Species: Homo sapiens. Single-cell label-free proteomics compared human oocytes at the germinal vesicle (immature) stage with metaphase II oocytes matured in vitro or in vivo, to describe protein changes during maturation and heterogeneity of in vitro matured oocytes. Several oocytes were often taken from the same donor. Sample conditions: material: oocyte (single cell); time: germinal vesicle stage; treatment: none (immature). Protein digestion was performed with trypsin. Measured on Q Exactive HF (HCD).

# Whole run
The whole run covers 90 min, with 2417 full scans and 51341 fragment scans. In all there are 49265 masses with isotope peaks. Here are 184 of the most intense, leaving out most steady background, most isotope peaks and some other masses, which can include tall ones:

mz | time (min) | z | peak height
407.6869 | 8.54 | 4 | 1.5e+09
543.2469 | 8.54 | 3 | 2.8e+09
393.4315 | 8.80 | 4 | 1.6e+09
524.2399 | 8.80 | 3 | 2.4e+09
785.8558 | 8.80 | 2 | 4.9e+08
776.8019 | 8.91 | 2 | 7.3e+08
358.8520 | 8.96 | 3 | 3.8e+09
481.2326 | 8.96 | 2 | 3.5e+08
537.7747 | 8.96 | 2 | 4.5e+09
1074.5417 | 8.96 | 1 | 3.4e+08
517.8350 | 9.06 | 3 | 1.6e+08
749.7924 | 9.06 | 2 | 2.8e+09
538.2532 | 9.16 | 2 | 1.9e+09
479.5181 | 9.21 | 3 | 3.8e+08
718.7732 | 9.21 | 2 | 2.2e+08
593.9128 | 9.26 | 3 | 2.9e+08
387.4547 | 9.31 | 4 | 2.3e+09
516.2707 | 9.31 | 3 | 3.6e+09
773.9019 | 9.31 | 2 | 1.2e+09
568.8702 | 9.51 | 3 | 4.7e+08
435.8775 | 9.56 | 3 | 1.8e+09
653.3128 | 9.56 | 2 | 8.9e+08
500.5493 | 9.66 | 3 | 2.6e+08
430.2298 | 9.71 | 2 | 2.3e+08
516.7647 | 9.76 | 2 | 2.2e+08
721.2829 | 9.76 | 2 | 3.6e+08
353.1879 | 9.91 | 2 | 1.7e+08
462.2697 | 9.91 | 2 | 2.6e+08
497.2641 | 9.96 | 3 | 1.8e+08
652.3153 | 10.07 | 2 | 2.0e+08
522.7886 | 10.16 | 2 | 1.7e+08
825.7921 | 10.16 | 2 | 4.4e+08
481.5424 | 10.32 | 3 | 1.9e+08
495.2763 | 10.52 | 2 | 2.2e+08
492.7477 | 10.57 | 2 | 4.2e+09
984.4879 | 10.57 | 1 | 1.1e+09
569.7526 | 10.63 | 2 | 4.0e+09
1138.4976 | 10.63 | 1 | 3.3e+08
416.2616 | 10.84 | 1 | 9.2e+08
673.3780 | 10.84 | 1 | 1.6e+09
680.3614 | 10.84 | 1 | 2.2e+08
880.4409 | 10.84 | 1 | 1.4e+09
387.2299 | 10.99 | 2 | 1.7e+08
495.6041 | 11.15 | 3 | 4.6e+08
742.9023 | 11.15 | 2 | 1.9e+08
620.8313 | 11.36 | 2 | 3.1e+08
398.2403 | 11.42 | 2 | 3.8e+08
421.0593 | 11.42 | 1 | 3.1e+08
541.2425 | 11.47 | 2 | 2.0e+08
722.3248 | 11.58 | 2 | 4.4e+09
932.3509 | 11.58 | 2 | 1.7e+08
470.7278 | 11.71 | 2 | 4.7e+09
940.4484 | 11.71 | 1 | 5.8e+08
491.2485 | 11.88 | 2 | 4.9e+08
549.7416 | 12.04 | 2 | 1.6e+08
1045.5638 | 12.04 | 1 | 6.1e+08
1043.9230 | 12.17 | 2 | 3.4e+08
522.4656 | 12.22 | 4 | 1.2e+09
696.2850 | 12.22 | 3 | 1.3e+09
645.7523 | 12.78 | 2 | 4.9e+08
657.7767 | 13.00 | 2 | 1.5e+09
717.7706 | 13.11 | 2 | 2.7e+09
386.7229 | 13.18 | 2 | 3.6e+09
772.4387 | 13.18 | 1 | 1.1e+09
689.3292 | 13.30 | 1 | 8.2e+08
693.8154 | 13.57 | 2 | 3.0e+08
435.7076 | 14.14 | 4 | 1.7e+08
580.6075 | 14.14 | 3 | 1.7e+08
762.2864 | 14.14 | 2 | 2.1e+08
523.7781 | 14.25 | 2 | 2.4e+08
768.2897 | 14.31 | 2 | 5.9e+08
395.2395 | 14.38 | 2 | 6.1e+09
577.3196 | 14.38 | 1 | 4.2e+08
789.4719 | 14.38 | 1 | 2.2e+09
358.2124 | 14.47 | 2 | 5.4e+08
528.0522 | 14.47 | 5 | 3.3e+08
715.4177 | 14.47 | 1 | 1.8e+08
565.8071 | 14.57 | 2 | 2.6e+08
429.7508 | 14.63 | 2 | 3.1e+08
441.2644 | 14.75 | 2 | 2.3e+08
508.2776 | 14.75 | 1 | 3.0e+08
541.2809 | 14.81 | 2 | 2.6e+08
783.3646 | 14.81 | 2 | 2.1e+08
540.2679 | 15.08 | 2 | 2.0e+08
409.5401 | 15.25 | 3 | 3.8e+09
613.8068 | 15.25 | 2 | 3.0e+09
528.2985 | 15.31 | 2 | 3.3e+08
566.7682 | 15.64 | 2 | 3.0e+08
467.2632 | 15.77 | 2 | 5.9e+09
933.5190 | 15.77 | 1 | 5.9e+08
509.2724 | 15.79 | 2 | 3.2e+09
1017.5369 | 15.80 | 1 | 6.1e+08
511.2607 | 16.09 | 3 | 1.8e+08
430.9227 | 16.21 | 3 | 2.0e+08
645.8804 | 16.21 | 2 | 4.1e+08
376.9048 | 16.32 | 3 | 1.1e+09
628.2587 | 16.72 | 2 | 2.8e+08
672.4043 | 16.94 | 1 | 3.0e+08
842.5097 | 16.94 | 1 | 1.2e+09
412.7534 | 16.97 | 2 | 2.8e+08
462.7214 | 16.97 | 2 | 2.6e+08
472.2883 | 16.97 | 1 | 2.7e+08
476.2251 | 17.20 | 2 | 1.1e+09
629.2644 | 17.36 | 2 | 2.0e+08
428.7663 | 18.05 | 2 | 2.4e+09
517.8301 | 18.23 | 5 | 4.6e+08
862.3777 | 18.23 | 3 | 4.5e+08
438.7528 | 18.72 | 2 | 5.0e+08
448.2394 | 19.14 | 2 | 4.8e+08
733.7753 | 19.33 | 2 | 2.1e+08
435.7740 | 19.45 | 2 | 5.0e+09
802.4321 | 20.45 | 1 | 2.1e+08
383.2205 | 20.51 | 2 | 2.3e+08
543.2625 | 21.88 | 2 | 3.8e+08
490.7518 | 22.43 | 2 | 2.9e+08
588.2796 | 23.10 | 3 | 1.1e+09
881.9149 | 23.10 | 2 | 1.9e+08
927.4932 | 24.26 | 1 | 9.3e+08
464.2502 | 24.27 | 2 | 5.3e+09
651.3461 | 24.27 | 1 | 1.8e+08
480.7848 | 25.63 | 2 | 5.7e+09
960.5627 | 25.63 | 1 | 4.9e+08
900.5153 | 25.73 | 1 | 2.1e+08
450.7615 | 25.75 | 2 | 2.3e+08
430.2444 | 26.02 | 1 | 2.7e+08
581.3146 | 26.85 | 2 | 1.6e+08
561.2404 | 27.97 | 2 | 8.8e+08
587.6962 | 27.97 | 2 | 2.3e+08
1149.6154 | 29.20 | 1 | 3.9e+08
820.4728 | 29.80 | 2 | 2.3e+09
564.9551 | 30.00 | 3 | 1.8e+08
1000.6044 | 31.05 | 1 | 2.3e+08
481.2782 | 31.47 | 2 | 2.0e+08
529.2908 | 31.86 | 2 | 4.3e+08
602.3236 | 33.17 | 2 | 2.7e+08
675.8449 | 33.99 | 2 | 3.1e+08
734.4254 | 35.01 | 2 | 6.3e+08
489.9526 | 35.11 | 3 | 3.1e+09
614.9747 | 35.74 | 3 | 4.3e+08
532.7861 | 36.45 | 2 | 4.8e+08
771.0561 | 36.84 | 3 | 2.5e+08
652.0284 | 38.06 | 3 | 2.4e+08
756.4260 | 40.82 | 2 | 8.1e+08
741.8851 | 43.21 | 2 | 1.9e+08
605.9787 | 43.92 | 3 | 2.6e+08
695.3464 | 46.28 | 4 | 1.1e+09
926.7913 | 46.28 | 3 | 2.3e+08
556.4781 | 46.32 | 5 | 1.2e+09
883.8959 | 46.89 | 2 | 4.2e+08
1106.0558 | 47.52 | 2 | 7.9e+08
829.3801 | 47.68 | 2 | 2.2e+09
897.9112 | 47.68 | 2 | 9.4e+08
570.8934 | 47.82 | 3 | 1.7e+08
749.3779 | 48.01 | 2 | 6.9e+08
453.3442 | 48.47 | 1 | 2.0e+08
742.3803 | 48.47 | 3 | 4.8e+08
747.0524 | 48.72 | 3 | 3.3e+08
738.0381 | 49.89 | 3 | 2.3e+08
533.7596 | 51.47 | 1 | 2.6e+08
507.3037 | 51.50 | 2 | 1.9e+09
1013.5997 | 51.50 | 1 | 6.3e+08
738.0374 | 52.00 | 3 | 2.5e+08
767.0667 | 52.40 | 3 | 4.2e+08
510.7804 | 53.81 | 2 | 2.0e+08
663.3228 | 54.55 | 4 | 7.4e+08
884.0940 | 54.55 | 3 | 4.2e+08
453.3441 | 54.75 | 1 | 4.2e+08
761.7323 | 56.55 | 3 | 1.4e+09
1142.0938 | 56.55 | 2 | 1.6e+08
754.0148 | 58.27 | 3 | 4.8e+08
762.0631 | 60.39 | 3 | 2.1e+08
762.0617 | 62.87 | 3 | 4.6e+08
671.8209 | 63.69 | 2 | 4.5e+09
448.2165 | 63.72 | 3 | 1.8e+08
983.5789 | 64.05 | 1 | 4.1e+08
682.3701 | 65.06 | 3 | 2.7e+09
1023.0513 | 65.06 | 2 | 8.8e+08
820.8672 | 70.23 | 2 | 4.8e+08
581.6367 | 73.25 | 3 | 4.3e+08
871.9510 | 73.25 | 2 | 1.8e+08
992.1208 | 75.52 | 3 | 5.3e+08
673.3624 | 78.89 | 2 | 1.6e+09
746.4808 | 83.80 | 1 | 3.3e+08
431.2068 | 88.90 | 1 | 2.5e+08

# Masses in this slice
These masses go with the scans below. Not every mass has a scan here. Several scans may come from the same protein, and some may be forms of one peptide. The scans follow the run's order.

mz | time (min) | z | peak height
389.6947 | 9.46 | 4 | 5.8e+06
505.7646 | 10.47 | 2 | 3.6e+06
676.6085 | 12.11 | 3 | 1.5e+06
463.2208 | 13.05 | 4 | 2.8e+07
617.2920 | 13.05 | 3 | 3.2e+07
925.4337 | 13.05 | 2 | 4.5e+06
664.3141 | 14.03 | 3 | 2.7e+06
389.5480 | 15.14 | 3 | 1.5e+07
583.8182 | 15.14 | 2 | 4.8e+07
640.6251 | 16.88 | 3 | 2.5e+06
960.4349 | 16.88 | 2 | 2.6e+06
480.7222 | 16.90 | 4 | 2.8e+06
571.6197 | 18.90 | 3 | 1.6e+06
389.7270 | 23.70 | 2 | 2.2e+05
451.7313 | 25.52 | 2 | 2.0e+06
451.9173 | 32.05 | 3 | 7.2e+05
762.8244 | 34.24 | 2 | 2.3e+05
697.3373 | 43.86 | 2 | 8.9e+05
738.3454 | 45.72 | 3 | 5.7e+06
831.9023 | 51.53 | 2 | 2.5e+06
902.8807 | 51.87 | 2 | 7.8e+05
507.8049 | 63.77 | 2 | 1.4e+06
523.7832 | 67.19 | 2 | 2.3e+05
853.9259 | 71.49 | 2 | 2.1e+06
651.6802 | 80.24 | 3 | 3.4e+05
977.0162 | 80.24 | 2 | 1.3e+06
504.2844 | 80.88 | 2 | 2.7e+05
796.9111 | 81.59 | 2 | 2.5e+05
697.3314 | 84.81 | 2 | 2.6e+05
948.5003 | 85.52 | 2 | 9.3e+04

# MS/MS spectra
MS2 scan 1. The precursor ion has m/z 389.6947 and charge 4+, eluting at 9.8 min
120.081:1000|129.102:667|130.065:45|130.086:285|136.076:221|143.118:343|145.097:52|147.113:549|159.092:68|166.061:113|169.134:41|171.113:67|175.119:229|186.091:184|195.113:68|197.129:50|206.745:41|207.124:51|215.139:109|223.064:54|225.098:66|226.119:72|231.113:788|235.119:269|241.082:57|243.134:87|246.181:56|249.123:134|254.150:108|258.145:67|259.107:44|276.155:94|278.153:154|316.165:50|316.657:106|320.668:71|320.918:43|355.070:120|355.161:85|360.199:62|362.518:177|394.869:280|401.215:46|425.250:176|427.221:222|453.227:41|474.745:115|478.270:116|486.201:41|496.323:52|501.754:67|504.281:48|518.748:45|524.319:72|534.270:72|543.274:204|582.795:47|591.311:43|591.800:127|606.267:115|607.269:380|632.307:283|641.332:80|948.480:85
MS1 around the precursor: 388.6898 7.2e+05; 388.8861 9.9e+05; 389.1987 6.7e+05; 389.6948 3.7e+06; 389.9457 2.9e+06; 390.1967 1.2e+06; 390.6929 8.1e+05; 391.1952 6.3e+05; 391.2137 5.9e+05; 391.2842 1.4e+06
Fragment assignments:
147.11 y1
278.15 y2
632.31 y5
316.66 y5(2+)
948.48 y8
474.75 y8(2+)
543.27 y9(2+)
362.52 y9(3+)
591.80 y10(2+)
394.87 y10(3+)
427.22 y11(3+)
320.67 y11(4+)
129.10 y1-H2O
130.09 y1-NH3
534.27 y9-H2O(2+)
582.80 y10-H2O(2+)
259.11 b2-H2O
249.12 a2
195.11 int. PP
207.12 int. PH-CO
225.10 int. HS
226.12 int. PQ
235.12 int. PH
355.16 int. PQE
486.20 int. PQEM
120.08 Imm-F
320.92 y11(4+) M+1
Proposed peptide: EFPPHSTKPQEMK
Match probability: 99%
From: NACHT, LRR and PYD domains-containing protein 13 (NLRP13, Q86W25)

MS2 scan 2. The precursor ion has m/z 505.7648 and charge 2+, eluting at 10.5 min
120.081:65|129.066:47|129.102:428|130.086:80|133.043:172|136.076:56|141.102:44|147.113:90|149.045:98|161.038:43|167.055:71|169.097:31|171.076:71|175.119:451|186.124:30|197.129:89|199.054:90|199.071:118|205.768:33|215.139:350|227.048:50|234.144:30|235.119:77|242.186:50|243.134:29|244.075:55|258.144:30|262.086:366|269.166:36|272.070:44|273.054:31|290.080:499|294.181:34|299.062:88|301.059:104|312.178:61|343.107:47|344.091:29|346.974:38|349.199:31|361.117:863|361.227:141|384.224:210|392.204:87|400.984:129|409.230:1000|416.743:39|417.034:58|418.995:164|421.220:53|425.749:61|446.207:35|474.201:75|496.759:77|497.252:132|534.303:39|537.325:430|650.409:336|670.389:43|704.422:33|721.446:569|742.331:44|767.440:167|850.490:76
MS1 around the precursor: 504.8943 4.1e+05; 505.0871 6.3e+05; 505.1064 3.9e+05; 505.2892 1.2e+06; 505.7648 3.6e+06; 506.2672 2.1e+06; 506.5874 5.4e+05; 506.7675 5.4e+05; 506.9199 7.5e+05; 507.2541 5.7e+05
Fragment assignments:
175.12 y1
312.18 y2
409.23 y3
537.33 y4
269.17 y4(2+)
650.41 y5
721.45 y6
361.23 y6(2+)
850.49 y7
425.75 y7(2+)
290.08 b2
361.12 b3
474.20 b4
392.20 y3-NH3
704.42 y6-NH3
416.74 y7-H2O(2+)
272.07 b2-H2O
343.11 b3-H2O
133.04 a1
262.09 a2
446.21 a4
496.76 parent-H2O(2+)
497.25 parent-NH3(2+)
235.12 int. PH
242.19 int. LK
Proposed peptide: C(cam)EALKPHR
Match probability: 99%
From: NACHT, LRR and PYD domains-containing protein 13 (NLRP13, Q86W25)

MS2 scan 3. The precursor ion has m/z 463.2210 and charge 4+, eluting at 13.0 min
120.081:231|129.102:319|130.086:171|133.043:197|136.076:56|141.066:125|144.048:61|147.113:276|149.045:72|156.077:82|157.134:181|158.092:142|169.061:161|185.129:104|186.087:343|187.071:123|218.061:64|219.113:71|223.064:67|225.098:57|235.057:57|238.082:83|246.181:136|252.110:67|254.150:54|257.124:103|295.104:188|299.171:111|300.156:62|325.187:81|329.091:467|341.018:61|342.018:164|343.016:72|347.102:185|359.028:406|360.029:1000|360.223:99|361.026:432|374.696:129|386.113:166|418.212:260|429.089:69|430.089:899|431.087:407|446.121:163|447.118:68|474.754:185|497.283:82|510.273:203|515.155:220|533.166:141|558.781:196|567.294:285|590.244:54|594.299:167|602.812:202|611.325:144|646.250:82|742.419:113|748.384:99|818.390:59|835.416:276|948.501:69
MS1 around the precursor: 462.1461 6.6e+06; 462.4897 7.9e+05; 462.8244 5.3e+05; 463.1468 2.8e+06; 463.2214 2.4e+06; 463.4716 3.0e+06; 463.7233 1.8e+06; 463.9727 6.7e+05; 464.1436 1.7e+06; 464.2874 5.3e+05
Fragment assignments:
147.11 y1
246.18 y2
360.22 y3
497.28 y4
611.33 y5
748.38 y6
374.70 y6(2+)
835.42 y7
418.21 y7(2+)
948.50 y8
474.75 y8(2+)
510.27 y9(2+)
567.29 y10(2+)
602.81 y11(2+)
187.07 b2
347.10 b3
533.17 b5
646.25 b6
129.10 y1-H2O
130.09 y1-NH3
594.30 y5-NH3
818.39 y7-NH3
558.78 y10-NH3(2+)
169.06 b2-H2O
329.09 b3-H2O
386.11 b4-H2O
515.16 b5-H2O
257.12 int. ANA
299.17 int. LAN
300.16 int. GEL
133.04 Imm-C(cam)
Proposed peptide: EGC(cam)GELANALSHNHNVK
Match probability: 99%
From: NACHT, LRR and PYD domains-containing protein 13 (NLRP13, Q86W25)

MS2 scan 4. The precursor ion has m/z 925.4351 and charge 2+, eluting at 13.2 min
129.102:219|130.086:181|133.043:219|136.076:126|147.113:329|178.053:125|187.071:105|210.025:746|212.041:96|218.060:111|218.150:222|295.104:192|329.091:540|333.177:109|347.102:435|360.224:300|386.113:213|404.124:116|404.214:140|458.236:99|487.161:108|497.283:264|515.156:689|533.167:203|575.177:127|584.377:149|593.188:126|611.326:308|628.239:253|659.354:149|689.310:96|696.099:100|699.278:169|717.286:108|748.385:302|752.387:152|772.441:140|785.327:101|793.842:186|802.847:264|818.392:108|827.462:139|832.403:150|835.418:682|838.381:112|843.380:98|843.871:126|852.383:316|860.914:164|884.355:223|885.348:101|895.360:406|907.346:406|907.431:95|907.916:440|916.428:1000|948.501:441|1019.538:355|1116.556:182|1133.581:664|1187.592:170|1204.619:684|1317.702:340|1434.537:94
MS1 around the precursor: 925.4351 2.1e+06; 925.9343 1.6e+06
Same neutral mass as scan 3, in a different charge state and at about the same time. Shared peaks include scan 3's b5, y1, y3, y4, y5, y6, y7 and y8.
Fragment assignments:
147.11 y1
360.22 y3
497.28 y4
611.33 y5
748.39 y6
835.42 y7
948.50 y8
1019.54 y9
1133.58 y10
1204.62 y11
1317.70 y12
659.35 y12(2+)
752.39 y14(2+)
832.40 y15(2+)
860.91 y16(2+)
187.07 b2
347.10 b3
404.12 b4
533.17 b5
717.29 b7
802.85 b15(2+)
852.38 b16(2+)
129.10 y1-H2O
130.09 y1-NH3
818.39 y7-NH3
1116.56 y10-NH3
1187.59 y11-NH3
329.09 b3-H2O
386.11 b4-H2O
515.16 b5-H2O
628.24 b6-H2O
699.28 b7-H2O
884.36 b9-H2O
885.35 b9-NH3
793.84 b15-H2O(2+)
843.38 b16-H2O(2+)
843.87 b16-NH3(2+)
916.43 parent-H2O(2+)
218.06 int. GC(cam)
133.04 Imm-C(cam)
Proposed peptide: EGC(cam)GELANALSHNHNVK
Match probability: 99%
From: NACHT, LRR and PYD domains-containing protein 13 (NLRP13, Q86W25)

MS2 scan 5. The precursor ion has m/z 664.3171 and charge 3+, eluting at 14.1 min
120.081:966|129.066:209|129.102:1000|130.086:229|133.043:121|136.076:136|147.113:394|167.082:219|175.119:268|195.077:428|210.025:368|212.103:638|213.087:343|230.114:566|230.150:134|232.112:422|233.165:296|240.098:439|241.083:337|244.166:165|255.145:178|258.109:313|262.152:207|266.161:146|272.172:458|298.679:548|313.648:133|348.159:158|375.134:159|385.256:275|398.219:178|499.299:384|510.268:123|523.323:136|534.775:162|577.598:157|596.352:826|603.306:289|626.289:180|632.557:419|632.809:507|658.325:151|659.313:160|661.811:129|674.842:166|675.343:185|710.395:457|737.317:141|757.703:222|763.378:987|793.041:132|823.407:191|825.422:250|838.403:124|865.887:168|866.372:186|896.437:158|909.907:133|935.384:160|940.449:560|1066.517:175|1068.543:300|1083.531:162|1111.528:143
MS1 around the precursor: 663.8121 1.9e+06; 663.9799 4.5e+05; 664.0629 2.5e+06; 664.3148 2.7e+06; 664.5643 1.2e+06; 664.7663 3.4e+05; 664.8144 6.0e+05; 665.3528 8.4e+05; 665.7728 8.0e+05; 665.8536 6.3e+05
Fragment assignments:
147.11 y1
523.32 y4
896.44 y7
1111.53 y9
865.89 y14(2+)
577.60 y14(3+)
398.22 b3
129.10 y1-H2O
130.09 y1-NH3
233.17 a2
120.08 Imm-F
Proposed peptide: LFHCLHESQEEDFTKK
Match probability: 90%
From: NACHT, LRR and PYD domains-containing protein 13 (NLRP13, Q86W25)

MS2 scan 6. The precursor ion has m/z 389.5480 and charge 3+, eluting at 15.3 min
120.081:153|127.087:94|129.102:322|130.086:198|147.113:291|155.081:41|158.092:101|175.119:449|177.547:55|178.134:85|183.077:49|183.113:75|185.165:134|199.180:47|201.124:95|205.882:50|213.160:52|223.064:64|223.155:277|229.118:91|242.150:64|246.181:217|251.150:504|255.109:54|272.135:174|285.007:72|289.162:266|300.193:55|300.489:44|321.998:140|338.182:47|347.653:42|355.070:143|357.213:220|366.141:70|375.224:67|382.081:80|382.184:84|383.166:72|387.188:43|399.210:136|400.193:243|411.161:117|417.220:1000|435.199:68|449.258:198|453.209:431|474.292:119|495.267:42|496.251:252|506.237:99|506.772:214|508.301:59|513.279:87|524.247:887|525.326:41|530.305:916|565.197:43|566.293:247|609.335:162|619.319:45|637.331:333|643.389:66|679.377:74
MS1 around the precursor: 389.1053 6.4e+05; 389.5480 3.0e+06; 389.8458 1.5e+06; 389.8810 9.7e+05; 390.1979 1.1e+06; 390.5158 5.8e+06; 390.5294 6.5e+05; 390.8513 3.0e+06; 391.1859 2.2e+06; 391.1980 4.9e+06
Fragment assignments:
175.12 y1
289.16 y2
417.22 y3
530.31 y4
643.39 y5
251.15 b2
338.18 b3
453.21 b4
524.25 b5
637.33 b6
158.09 y1-NH3
272.14 y2-NH3
399.21 y3-H2O
400.19 y3-NH3
513.28 y4-NH3
506.77 y9-NH3(2+)
435.20 b4-H2O
506.24 b5-H2O
619.32 b6-H2O
223.16 a2
496.25 a5
609.34 a6
183.11 int. LS-H2O
201.12 int. LS
242.15 int. LQ
387.19 int. LSDA
Proposed peptide: HLSDALLQNR
Match probability: 99%
From: NACHT, LRR and PYD domains-containing protein 13 (NLRP13, Q86W25)

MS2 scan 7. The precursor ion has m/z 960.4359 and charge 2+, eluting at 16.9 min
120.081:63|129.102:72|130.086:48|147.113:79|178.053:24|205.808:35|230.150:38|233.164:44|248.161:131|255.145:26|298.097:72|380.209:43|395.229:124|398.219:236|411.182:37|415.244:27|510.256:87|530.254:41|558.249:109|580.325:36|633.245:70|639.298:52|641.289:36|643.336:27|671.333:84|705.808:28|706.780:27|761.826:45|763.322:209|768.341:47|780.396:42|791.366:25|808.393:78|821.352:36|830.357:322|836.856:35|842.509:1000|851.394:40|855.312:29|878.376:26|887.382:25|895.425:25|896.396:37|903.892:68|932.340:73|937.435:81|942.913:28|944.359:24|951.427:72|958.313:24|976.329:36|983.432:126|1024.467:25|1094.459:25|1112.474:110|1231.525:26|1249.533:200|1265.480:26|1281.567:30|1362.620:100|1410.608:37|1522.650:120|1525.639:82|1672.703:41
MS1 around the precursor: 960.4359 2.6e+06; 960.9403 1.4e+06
Relative to scan 5, the neutral mass is about 71.07 Da lighter. Recurring here: that scan's b3 and y1. Shifted by that mass, divided by the ion's charge: that scan's y14(2+) to 830.36 (y13(2+) here).
Fragment assignments:
147.11 y1
248.16 y2
395.23 y3
510.26 y4
639.30 y5
768.34 y6
896.40 y7
983.43 y8
1112.47 y9
1249.53 y10
1362.62 y11
1522.65 y12
761.83 y12(2+)
830.36 y13(2+)
903.89 y14(2+)
398.22 b3
558.25 b4
671.33 b5
808.39 b6
937.44 b7
1024.47 b8
1281.57 b10
641.29 b10(2+)
1410.61 b11
705.81 b11(2+)
1525.64 b12
763.32 b12(2+)
1672.70 b13
836.86 b13(2+)
887.38 b14(2+)
129.10 y1-H2O
130.09 y1-NH3
230.15 y2-H2O
1094.46 y9-H2O
1231.53 y10-H2O
821.35 y13-H2O(2+)
380.21 b3-H2O
233.16 a2
530.25 a4
643.34 a5
780.40 a6
951.43 parent-H2O(2+)
298.10 int. HC(cam)
411.18 int. HC(cam)L
120.08 Imm-F
Proposed peptide: LFHC(cam)LHESQEEDFTK
Match probability: 99%
From: NACHT, LRR and PYD domains-containing protein 13 (NLRP13, Q86W25)

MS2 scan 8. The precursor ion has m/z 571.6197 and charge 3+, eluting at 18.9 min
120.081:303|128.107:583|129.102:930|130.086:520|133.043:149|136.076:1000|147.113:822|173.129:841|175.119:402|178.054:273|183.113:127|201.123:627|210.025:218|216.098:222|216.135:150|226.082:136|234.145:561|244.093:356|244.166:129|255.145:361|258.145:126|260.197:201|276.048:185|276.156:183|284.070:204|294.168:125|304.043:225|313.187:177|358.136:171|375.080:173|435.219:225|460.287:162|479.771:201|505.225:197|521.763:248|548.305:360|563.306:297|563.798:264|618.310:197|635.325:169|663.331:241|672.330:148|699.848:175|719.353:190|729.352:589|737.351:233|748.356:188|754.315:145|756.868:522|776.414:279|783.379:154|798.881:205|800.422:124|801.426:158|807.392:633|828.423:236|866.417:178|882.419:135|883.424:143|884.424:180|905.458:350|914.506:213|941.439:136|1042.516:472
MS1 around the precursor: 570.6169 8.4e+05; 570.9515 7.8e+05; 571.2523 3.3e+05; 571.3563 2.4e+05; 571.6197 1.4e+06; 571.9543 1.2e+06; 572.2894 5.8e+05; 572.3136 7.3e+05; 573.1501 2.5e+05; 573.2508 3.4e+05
Fragment assignments:
147.11 y1
234.15 y2
435.22 y4
548.31 y5
663.33 y6
776.41 y7
905.46 y8
1042.52 y9
521.76 y9(2+)
635.33 y11(2+)
699.85 y12(2+)
756.87 y13(2+)
807.39 y14(2+)
201.12 b2
129.10 y1-H2O
130.09 y1-NH3
216.14 y2-H2O
748.36 y13-NH3(2+)
798.88 y14-NH3(2+)
183.11 b2-H2O
173.13 a2
216.10 int. TN
226.08 int. NE-H2O
244.09 int. NE
358.14 int. NEN
Proposed peptide: VTNENLHELDLSNSK
Match probability: 99%
From: NACHT, LRR and PYD domains-containing protein 13 (NLRP13, Q86W25)

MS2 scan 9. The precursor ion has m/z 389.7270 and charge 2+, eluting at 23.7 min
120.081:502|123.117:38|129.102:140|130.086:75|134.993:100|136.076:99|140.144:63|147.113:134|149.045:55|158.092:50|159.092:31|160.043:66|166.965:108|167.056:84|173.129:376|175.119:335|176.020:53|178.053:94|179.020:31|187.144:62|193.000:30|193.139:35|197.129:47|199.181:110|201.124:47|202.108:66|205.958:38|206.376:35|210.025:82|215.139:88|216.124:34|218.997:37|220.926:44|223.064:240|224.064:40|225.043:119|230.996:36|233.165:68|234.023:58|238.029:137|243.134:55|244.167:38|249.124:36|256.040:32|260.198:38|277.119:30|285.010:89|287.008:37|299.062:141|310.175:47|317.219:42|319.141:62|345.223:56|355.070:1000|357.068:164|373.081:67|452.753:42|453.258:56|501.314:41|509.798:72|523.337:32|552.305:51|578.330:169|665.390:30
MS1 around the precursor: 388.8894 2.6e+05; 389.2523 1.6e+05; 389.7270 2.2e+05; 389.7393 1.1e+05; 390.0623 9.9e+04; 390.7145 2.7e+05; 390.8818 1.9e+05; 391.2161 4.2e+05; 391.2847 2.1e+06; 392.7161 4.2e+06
Fragment assignments:
147.11 y1
260.20 y2
317.22 y3
578.33 y5
201.12 b2
129.10 y1-H2O
130.09 y1-NH3
173.13 a2
319.14 int. FNG
120.08 Imm-F
Proposed peptide: SIFNGLK
Match probability: 90%
From: D-ribitol-5-phosphate cytidylyltransferase (CRPPA, A4D126)

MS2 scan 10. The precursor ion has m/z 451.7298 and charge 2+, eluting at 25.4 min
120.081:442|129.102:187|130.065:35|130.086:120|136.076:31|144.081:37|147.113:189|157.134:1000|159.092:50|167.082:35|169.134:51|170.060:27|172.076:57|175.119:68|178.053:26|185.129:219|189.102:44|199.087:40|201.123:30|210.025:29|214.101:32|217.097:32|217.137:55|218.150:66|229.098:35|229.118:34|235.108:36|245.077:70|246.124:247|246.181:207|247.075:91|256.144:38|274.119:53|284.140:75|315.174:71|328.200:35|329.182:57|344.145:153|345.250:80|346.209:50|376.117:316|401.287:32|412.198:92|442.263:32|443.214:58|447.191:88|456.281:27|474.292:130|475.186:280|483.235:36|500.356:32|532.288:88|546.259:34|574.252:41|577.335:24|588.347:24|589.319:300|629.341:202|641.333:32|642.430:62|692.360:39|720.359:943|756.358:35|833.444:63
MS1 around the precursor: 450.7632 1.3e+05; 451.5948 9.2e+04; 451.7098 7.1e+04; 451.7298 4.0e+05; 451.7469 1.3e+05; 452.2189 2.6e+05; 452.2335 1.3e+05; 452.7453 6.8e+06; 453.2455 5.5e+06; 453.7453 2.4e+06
Fragment assignments:
147.11 y1
218.15 y2
346.21 y3
532.29 y4
629.34 y5
315.17 y5(2+)
274.12 b2
129.10 y1-H2O
130.09 y1-NH3
201.12 y2-NH3
328.20 y3-H2O
329.18 y3-NH3
246.12 a2
443.21 parent-NH3(2+)
159.09 Imm-W
Proposed peptide: WSPWQAK
Match probability: 99%
From: Cytoplasmic dynein 1 heavy chain 1 (DYNC1H1, Q14204)

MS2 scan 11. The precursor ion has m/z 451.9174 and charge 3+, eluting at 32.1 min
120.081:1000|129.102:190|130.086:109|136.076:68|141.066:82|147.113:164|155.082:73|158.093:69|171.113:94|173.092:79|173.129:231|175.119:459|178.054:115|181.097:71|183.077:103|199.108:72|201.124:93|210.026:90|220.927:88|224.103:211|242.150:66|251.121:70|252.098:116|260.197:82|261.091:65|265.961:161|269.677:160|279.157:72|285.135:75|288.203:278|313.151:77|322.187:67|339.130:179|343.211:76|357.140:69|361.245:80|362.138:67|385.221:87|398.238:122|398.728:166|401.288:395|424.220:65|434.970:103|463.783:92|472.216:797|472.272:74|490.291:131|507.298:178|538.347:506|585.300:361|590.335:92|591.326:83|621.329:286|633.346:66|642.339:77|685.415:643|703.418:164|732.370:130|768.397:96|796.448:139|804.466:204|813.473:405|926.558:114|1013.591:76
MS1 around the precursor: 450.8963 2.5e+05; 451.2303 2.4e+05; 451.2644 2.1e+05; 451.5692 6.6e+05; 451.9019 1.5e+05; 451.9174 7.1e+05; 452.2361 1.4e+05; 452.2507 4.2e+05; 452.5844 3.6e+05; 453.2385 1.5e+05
Fragment assignments:
175.12 y1
288.20 y2
401.29 y3
538.35 y4
269.68 y4(2+)
685.42 y5
343.21 y5(2+)
813.47 y6
926.56 y7
463.78 y7(2+)
1013.59 y8
507.30 y8(2+)
183.08 b2
158.09 y1-NH3
796.45 y6-NH3
398.73 y6-NH3(2+)
252.10 b3-H2O
155.08 a2
173.13 int. SL-CO
201.12 int. SL
242.15 int. LQ
285.14 int. FH
357.14 int. E(-h2o)SAS
120.08 Imm-F
Proposed peptide: AE(-h2o)SASLQFHILR
Match probability: 75%
Could also be: AES(-h2o)ASLQFHILR (10%); other (15%)
From: NACHT, LRR and PYD domains-containing protein 13 (NLRP13, Q86W25)

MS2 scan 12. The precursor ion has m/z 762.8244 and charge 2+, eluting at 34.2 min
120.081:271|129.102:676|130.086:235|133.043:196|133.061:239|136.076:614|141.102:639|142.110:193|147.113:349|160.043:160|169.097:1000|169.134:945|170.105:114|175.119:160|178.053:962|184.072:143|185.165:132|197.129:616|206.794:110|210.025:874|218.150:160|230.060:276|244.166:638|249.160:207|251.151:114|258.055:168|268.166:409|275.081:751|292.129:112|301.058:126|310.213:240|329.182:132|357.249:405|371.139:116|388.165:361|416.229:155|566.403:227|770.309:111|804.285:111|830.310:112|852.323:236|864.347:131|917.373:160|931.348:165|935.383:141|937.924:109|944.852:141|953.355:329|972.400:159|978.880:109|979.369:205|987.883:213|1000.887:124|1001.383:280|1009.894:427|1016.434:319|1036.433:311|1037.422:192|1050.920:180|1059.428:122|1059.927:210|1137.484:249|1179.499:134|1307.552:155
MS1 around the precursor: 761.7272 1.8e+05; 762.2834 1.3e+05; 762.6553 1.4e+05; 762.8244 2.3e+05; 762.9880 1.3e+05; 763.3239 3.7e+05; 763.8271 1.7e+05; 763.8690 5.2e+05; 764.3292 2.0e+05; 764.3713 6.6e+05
Fragment assignments:
416.23 y3
864.35 y6
935.38 y7
1036.43 y8
1137.48 y9
275.08 b2
388.17 b3
258.06 b2-NH3
371.14 b3-NH3
133.04 a1
120.08 Imm-F
Proposed peptide: C(cam)NLTTAC(cam)C(cam)QHLF
Match probability: 99%
From: NACHT, LRR and PYD domains-containing protein 13 (NLRP13, Q86W25)

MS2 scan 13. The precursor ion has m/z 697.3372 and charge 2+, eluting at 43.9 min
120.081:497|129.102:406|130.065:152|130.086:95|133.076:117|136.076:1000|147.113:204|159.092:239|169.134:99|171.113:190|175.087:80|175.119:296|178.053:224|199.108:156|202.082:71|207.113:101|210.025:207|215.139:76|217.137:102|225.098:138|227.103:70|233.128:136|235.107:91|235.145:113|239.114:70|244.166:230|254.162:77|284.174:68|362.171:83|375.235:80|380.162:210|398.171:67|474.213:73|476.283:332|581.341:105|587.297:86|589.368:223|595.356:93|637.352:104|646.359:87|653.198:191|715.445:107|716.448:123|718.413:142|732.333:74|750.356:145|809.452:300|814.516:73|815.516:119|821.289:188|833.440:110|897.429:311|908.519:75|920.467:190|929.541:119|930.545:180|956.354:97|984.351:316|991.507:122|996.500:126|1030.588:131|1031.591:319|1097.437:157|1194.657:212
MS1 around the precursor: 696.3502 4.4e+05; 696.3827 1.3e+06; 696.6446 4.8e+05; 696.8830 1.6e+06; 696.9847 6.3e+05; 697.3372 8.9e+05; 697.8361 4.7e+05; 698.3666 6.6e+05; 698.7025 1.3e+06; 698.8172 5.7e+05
Fragment assignments:
147.11 y1
284.17 y2
474.21 y4
587.30 y5
750.36 y6
897.43 y7
996.50 y8
235.11 b2
398.17 b3
129.10 y1-H2O
130.09 y1-NH3
380.16 b3-H2O
207.11 a2
120.08 Imm-F
136.08 Imm-Y
Proposed peptide: FSYVFYLSCHK
Match probability: 99%
From: NACHT, LRR and PYD domains-containing protein 13 (NLRP13, Q86W25)

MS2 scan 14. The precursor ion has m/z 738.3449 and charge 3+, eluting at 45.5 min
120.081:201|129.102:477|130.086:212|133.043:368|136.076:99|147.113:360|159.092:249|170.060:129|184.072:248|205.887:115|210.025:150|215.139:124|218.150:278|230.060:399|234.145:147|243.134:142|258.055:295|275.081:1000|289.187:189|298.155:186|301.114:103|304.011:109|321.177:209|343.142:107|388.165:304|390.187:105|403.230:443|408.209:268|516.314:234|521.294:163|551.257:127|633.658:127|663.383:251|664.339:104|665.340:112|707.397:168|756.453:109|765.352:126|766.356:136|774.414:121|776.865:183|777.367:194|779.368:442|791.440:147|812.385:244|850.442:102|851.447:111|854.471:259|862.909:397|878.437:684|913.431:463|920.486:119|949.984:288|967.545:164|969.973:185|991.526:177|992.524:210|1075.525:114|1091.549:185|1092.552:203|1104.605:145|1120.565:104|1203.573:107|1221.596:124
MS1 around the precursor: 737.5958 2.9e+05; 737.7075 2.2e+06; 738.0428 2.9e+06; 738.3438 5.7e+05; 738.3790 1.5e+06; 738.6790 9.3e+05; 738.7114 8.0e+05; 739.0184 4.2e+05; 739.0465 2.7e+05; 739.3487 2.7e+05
Relative to scan 12, the neutral mass is about 688.38 Da heavier. The peaks in common include that scan's b2 and b3. Moved by the same mass: scan 12's y3 to 1104.61 (y10 here).
Fragment assignments:
147.11 y1
234.15 y2
321.18 y3
408.21 y4
521.29 y5
707.40 y7
967.55 y9
1104.61 y10
776.87 y13(2+)
812.39 y14(2+)
862.91 y15(2+)
913.43 y16(2+)
969.97 y17(2+)
275.08 b2
388.17 b3
129.10 y1-H2O
130.09 y1-NH3
258.06 b2-NH3
133.04 a1
215.14 int. LT
120.08 Imm-F
777.37 y13(2+) M+1
Proposed peptide: C(cam)NLTTAC(cam)C(cam)QHLFSVLSSSK
Match probability: 99%
From: NACHT, LRR and PYD domains-containing protein 13 (NLRP13, Q86W25)

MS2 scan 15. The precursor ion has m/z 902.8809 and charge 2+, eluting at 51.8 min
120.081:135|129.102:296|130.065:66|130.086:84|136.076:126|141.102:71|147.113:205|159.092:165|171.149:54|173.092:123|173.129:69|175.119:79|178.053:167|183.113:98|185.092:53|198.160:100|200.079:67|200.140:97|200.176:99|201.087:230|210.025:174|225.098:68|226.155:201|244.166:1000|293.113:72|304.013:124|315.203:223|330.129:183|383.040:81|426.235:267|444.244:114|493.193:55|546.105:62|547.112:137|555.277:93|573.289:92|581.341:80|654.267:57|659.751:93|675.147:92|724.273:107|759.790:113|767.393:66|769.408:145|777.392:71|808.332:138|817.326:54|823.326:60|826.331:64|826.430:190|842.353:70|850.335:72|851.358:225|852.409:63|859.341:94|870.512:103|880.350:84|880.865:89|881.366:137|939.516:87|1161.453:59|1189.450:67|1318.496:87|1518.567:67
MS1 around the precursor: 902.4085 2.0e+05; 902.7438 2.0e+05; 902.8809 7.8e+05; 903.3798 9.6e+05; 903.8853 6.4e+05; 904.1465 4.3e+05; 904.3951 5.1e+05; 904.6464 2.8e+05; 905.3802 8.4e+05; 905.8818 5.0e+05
Fragment assignments:
147.11 y1
244.17 y2
315.20 y3
444.24 y4
573.29 y5
769.41 y7
201.09 b2
330.13 b3
493.19 b4
675.15 b5
129.10 y1-H2O
130.09 y1-NH3
226.16 y2-H2O
426.24 y4-H2O
555.28 y5-H2O
173.09 a2
120.08 Imm-F
136.08 Imm-Y
Proposed peptide: AEEYEFLTPVEEAPK plus an iron(III) ion in place of three protons (+52.911 Da), site not determined
Match probability: 90%
From: Rho GDP-dissociation inhibitor 1 (ARHGDIA, P52565)

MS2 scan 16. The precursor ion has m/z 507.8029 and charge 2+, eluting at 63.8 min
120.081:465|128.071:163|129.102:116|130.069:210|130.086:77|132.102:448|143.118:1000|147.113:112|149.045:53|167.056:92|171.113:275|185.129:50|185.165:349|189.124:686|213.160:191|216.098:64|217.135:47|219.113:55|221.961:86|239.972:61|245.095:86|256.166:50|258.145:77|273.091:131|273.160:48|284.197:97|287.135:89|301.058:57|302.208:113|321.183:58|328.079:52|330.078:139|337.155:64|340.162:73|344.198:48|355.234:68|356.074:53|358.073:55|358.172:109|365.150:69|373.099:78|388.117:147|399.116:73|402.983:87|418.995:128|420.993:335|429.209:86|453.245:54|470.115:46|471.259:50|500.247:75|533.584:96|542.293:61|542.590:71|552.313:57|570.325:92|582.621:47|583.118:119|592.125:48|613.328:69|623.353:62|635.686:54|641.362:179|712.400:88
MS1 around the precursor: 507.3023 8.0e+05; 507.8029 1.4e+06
Fragment assignments: nothing assigned
Proposed peptide: no peptide assigned

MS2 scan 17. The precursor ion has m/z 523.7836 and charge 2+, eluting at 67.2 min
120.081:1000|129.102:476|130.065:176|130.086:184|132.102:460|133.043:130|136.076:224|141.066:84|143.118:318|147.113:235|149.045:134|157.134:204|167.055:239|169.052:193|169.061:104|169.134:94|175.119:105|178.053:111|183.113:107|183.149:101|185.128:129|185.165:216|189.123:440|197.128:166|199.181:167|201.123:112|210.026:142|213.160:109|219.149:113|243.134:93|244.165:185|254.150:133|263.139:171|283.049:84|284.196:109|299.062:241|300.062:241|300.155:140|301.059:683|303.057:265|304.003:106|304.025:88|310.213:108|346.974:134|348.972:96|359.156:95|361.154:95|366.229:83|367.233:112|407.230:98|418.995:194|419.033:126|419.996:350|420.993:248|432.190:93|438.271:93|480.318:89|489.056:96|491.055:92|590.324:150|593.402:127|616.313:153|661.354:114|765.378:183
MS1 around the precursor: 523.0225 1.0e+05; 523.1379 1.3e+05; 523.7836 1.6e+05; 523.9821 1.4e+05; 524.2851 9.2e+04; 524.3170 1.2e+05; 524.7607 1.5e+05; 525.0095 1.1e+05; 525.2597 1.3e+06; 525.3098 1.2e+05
Fragment assignments:
132.10 y1
189.12 y2
185.13 b2
432.19 b4
616.31 b6
300.16 y3-H2O
157.13 a2
133.04 Imm-C(cam)
Proposed peptide: ALC(cam)SLAIEGL
Match probability: 80%
Could also be: other (20%)
From: NACHT, LRR and PYD domains-containing protein 13 (NLRP13, Q86W25), if the peptide is right

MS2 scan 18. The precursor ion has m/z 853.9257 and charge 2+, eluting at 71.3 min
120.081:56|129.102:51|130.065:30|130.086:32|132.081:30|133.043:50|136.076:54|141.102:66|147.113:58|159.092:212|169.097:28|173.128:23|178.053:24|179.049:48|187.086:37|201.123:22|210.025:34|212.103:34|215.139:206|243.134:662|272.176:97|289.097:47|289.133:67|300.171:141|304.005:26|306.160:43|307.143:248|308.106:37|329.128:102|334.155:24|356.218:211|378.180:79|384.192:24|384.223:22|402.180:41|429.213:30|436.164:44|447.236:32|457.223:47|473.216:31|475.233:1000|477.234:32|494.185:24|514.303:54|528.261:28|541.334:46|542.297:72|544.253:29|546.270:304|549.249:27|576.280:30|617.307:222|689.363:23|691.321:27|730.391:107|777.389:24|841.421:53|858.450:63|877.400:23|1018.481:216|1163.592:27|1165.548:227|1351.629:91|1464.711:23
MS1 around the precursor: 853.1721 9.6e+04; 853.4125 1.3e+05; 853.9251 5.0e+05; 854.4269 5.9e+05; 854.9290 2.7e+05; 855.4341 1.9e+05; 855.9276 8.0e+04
Fragment assignments:
147.11 y1
307.14 y2
378.18 y3
475.23 y4
546.27 y5
617.31 y6
730.39 y7
858.45 y8
1018.48 y9
1165.55 y10
1351.63 y11
1464.71 y12
243.13 b2
356.22 b3
542.30 b4
689.36 b5
129.10 y1-H2O
130.09 y1-NH3
289.13 y2-H2O
457.22 y4-H2O
841.42 y8-NH3
215.14 a2
514.30 a4
141.10 int. AP-CO
169.10 int. AP
272.18 int. LW-CO
289.10 int. C(cam)Q
300.17 int. LW
306.16 int. WF-CO
308.11 int. FC(cam)
329.13 int. PAC(cam)
334.16 int. WF
384.22 int. QLAA
402.18 int. C(cam)QL
429.21 int. ELW
436.16 int. FC(cam)Q
447.24 int. LWF
473.22 int. C(cam)QLA
494.19 int. WFC(cam)
549.25 int. FC(cam)QL
576.28 int. ELWF
120.08 Imm-F
133.04 Imm-C(cam)
159.09 Imm-W
Proposed peptide: LELWFC(cam)QLAAPAC(cam)K
Match probability: 99%
From: NACHT, LRR and PYD domains-containing protein 13 (NLRP13, Q86W25)

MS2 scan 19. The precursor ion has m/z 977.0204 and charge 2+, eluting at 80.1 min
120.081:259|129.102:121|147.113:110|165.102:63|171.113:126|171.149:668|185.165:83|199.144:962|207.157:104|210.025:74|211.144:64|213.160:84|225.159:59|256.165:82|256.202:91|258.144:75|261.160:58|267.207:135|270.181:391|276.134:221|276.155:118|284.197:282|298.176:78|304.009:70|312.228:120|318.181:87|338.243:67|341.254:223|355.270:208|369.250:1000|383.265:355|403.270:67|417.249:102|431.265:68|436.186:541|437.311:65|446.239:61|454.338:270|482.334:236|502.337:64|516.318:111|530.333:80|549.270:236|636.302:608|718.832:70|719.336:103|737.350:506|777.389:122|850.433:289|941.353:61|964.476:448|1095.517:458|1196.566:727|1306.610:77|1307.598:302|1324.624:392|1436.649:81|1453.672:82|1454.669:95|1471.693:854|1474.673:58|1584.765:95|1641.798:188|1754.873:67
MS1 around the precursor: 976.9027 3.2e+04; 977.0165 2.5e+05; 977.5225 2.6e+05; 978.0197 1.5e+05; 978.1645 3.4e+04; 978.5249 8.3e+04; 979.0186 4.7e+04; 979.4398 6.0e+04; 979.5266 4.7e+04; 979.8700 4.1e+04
Fragment assignments:
147.11 y1
276.16 y2
436.19 y3
549.27 y4
636.30 y5
737.35 y6
850.43 y7
964.48 y8
1095.52 y9
1196.57 y10
1324.62 y11
1471.69 y12
1584.77 y13
1641.80 y14
1754.87 y15
199.14 b2
312.23 b3
369.25 b4
482.33 b5
129.10 y1-H2O
258.14 y2-H2O
719.34 y6-H2O
1306.61 y11-H2O
1307.60 y11-NH3
1453.67 y12-H2O
1454.67 y12-NH3
171.15 a2
341.25 a4
454.34 a5
171.11 int. LG
185.17 int. VL-CO
213.16 int. VL
261.16 int. IF
270.18 int. VLG
276.13 int. FQ
284.20 int. LGI
318.18 int. GIF
383.27 int. VLGI
431.27 int. LGIF
446.24 int. GIFQ
120.08 Imm-F
Proposed peptide: VVLGIFQTMNLTSLC(cam)EK
Match probability: 99%
From: NACHT, LRR and PYD domains-containing protein 13 (NLRP13, Q86W25)

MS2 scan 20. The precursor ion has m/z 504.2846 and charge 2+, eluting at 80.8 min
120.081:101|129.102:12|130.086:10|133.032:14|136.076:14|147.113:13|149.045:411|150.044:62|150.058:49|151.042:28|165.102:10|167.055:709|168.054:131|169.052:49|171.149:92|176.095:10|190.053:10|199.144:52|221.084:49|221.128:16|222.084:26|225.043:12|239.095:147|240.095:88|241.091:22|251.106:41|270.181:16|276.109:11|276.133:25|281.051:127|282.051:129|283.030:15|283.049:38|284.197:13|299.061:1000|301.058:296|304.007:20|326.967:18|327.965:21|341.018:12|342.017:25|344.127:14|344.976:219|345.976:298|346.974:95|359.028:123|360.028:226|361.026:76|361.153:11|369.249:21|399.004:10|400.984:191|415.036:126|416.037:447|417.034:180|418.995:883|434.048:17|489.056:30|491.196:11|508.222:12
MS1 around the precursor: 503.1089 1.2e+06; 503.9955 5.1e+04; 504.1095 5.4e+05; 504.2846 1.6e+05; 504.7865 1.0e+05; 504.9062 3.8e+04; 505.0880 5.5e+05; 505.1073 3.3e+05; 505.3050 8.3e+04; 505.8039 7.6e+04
Fragment assignments:
150.06 y1
251.11 y2
199.14 b2
369.25 b4
361.15 y3-H2O
508.22 y4-H2O
171.15 a2
120.08 Imm-F
Proposed peptide: VVLGIFQTM
Match probability: 60%
Could also be: other (40%)
From: NACHT, LRR and PYD domains-containing protein 13 (NLRP13, Q86W25), if the peptide is right

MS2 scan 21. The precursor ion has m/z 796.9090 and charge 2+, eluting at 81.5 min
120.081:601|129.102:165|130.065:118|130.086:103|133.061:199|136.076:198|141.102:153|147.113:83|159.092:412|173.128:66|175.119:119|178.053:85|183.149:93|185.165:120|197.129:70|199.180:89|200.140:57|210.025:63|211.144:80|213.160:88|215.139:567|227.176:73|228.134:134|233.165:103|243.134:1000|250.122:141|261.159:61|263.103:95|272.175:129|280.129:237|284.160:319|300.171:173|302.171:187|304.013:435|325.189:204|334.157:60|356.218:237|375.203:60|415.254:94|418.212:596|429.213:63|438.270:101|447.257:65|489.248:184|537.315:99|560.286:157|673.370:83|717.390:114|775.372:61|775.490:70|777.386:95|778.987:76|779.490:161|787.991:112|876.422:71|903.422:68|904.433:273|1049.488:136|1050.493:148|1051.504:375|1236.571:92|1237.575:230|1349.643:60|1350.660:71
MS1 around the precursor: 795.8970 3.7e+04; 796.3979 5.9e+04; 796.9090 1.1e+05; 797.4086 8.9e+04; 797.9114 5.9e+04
Relative to scan 18, the neutral mass is about 114.03 Da lighter. The peaks in common include scan 18's b2, b3 and y1. Moved by the same mass: that scan's y9 to 904.43, y10 to 1051.50, y11 to 1237.58, y12 to 1350.66.
Fragment assignments:
147.11 y1
250.12 y2
418.21 y4
489.25 y5
560.29 y6
673.37 y7
904.43 y9
1051.50 y10
1237.58 y11
1350.66 y12
243.13 b2
356.22 b3
129.10 y1-H2O
130.09 y1-NH3
215.14 a2
272.18 int. LW-CO
300.17 int. LW
334.16 int. WF
429.21 int. ELW
120.08 Imm-F
159.09 Imm-W
Proposed peptide: LELWFCQLAAPACK
Match probability: 90%
From: NACHT, LRR and PYD domains-containing protein 13 (NLRP13, Q86W25)

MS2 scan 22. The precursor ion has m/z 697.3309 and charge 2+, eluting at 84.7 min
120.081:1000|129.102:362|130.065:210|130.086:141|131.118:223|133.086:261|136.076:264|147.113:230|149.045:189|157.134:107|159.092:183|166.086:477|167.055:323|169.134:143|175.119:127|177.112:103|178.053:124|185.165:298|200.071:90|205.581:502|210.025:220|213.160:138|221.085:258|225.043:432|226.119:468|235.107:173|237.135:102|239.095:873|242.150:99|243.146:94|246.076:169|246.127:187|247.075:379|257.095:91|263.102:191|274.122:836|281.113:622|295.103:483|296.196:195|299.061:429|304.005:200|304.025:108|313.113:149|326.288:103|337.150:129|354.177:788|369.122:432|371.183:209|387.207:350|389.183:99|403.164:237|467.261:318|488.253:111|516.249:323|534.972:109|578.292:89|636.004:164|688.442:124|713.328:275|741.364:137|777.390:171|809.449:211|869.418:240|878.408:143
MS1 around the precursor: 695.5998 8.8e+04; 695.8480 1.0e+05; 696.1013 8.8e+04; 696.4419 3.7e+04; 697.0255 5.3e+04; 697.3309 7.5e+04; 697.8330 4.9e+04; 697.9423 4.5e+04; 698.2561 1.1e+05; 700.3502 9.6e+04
Fragment assignments:
166.09 y1
281.11 y2
878.41 y7
274.12 b2
387.21 b3
516.25 b4
741.36 b6
869.42 b7
263.10 y2-H2O
246.13 a2
488.25 a4
354.18 int. PQQ
403.16 int. C(cam)LE
467.26 int. PQQL
713.33 int. PQQLMD
120.08 Imm-F
Proposed peptide: LC(cam)LEPQQLMDF
Match probability: 99%
From: NACHT, LRR and PYD domains-containing protein 13 (NLRP13, Q86W25)

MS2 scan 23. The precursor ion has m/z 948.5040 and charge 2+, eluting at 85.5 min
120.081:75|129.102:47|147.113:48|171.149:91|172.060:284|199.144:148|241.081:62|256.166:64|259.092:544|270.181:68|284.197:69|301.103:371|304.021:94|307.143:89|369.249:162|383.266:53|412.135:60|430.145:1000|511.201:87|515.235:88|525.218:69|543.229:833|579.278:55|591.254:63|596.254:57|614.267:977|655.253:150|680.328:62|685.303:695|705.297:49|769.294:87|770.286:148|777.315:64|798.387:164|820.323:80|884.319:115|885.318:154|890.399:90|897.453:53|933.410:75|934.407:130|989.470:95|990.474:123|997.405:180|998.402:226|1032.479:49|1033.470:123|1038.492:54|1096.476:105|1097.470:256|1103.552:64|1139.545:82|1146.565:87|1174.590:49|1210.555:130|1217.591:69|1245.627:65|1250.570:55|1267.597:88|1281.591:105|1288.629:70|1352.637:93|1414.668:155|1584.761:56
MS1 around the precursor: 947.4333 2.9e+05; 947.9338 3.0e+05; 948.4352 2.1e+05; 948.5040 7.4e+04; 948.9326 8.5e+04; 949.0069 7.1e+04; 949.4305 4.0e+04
Against scan 19, this peptide measures about 57.03 Da lighter. The peaks in common include scan 19's b2, b4 and y1. Shifted by that mass: that scan's y5 to 579.28, y6 to 680.33, y9 to 1038.49, y10 to 1139.55, y11 to 1267.60.
Fragment assignments:
147.11 y1
579.28 y5
680.33 y6
1038.49 y9
1139.55 y10
1267.60 y11
1414.67 y12
1584.76 y14
199.14 b2
369.25 b4
129.10 y1-H2O
1250.57 y11-NH3
171.15 a2
120.08 Imm-F
Proposed peptide: VVLGIFQTMNLTSLCEK
Match probability: 90%
From: NACHT, LRR and PYD domains-containing protein 13 (NLRP13, Q86W25)

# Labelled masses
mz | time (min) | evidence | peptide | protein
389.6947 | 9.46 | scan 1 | EFPPHSTKPQEMK | NLRP13
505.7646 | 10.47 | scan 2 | C(cam)EALKPHR | NLRP13
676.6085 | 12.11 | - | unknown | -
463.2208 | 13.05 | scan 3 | EGC(cam)GELANALSHNHNVK | NLRP13
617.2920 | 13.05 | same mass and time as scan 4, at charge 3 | EGC(cam)GELANALSHNHNVK | NLRP13
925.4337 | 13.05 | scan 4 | EGC(cam)GELANALSHNHNVK | NLRP13
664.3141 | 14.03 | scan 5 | LFHCLHESQEEDFTKK | NLRP13
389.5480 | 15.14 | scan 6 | HLSDALLQNR | NLRP13
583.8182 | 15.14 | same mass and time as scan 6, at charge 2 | HLSDALLQNR | NLRP13
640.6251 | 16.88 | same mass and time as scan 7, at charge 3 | LFHC(cam)LHESQEEDFTK | NLRP13
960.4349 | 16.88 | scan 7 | LFHC(cam)LHESQEEDFTK | NLRP13
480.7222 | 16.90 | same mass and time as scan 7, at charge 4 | LFHC(cam)LHESQEEDFTK | NLRP13
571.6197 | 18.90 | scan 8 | VTNENLHELDLSNSK | NLRP13
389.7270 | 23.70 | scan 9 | SIFNGLK | CRPPA
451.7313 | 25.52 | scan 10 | WSPWQAK | DYNC1H1
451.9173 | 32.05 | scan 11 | AE(-h2o)SASLQFHILR (site uncertain) | NLRP13
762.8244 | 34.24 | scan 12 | C(cam)NLTTAC(cam)C(cam)QHLF | NLRP13
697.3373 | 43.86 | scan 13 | FSYVFYLSCHK | NLRP13
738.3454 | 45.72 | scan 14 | C(cam)NLTTAC(cam)C(cam)QHLFSVLSSSK | NLRP13
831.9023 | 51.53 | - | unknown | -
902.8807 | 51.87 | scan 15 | AEEYEFLTPVEEAPK with an iron(III) ion in place of three protons (+52.911 Da) (unlocalised) | ARHGDIA
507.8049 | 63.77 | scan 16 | unknown | -
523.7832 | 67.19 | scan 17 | ALC(cam)SLAIEGL (uncertain) | NLRP13, if the peptide is right
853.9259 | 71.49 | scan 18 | LELWFC(cam)QLAAPAC(cam)K | NLRP13
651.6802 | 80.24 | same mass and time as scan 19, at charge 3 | VVLGIFQTMNLTSLC(cam)EK | NLRP13
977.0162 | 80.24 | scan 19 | VVLGIFQTMNLTSLC(cam)EK | NLRP13
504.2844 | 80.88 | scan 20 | VVLGIFQTM (uncertain) | NLRP13, if the peptide is right
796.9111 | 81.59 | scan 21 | LELWFCQLAAPACK | NLRP13
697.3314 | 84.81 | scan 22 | LC(cam)LEPQQLMDF | NLRP13
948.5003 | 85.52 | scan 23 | VVLGIFQTMNLTSLCEK | NLRP13

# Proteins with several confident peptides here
- Scans 1, 2, 3, 4, 5, 6, 7, 8, 11, 12, 13, 14, 18, 19, 21, 22 and 23: 14 peptides of NACHT, LRR and PYD domains-containing protein 13 (NLRP13, Q86W25). These scans cover residues 34-44, 84-100, 262-272, 555-567, 626-653, 723-737, 872-895, 939-955, 973-980 and 990-1008 of its 1043 residues. Scans 17 and 20 may belong here too.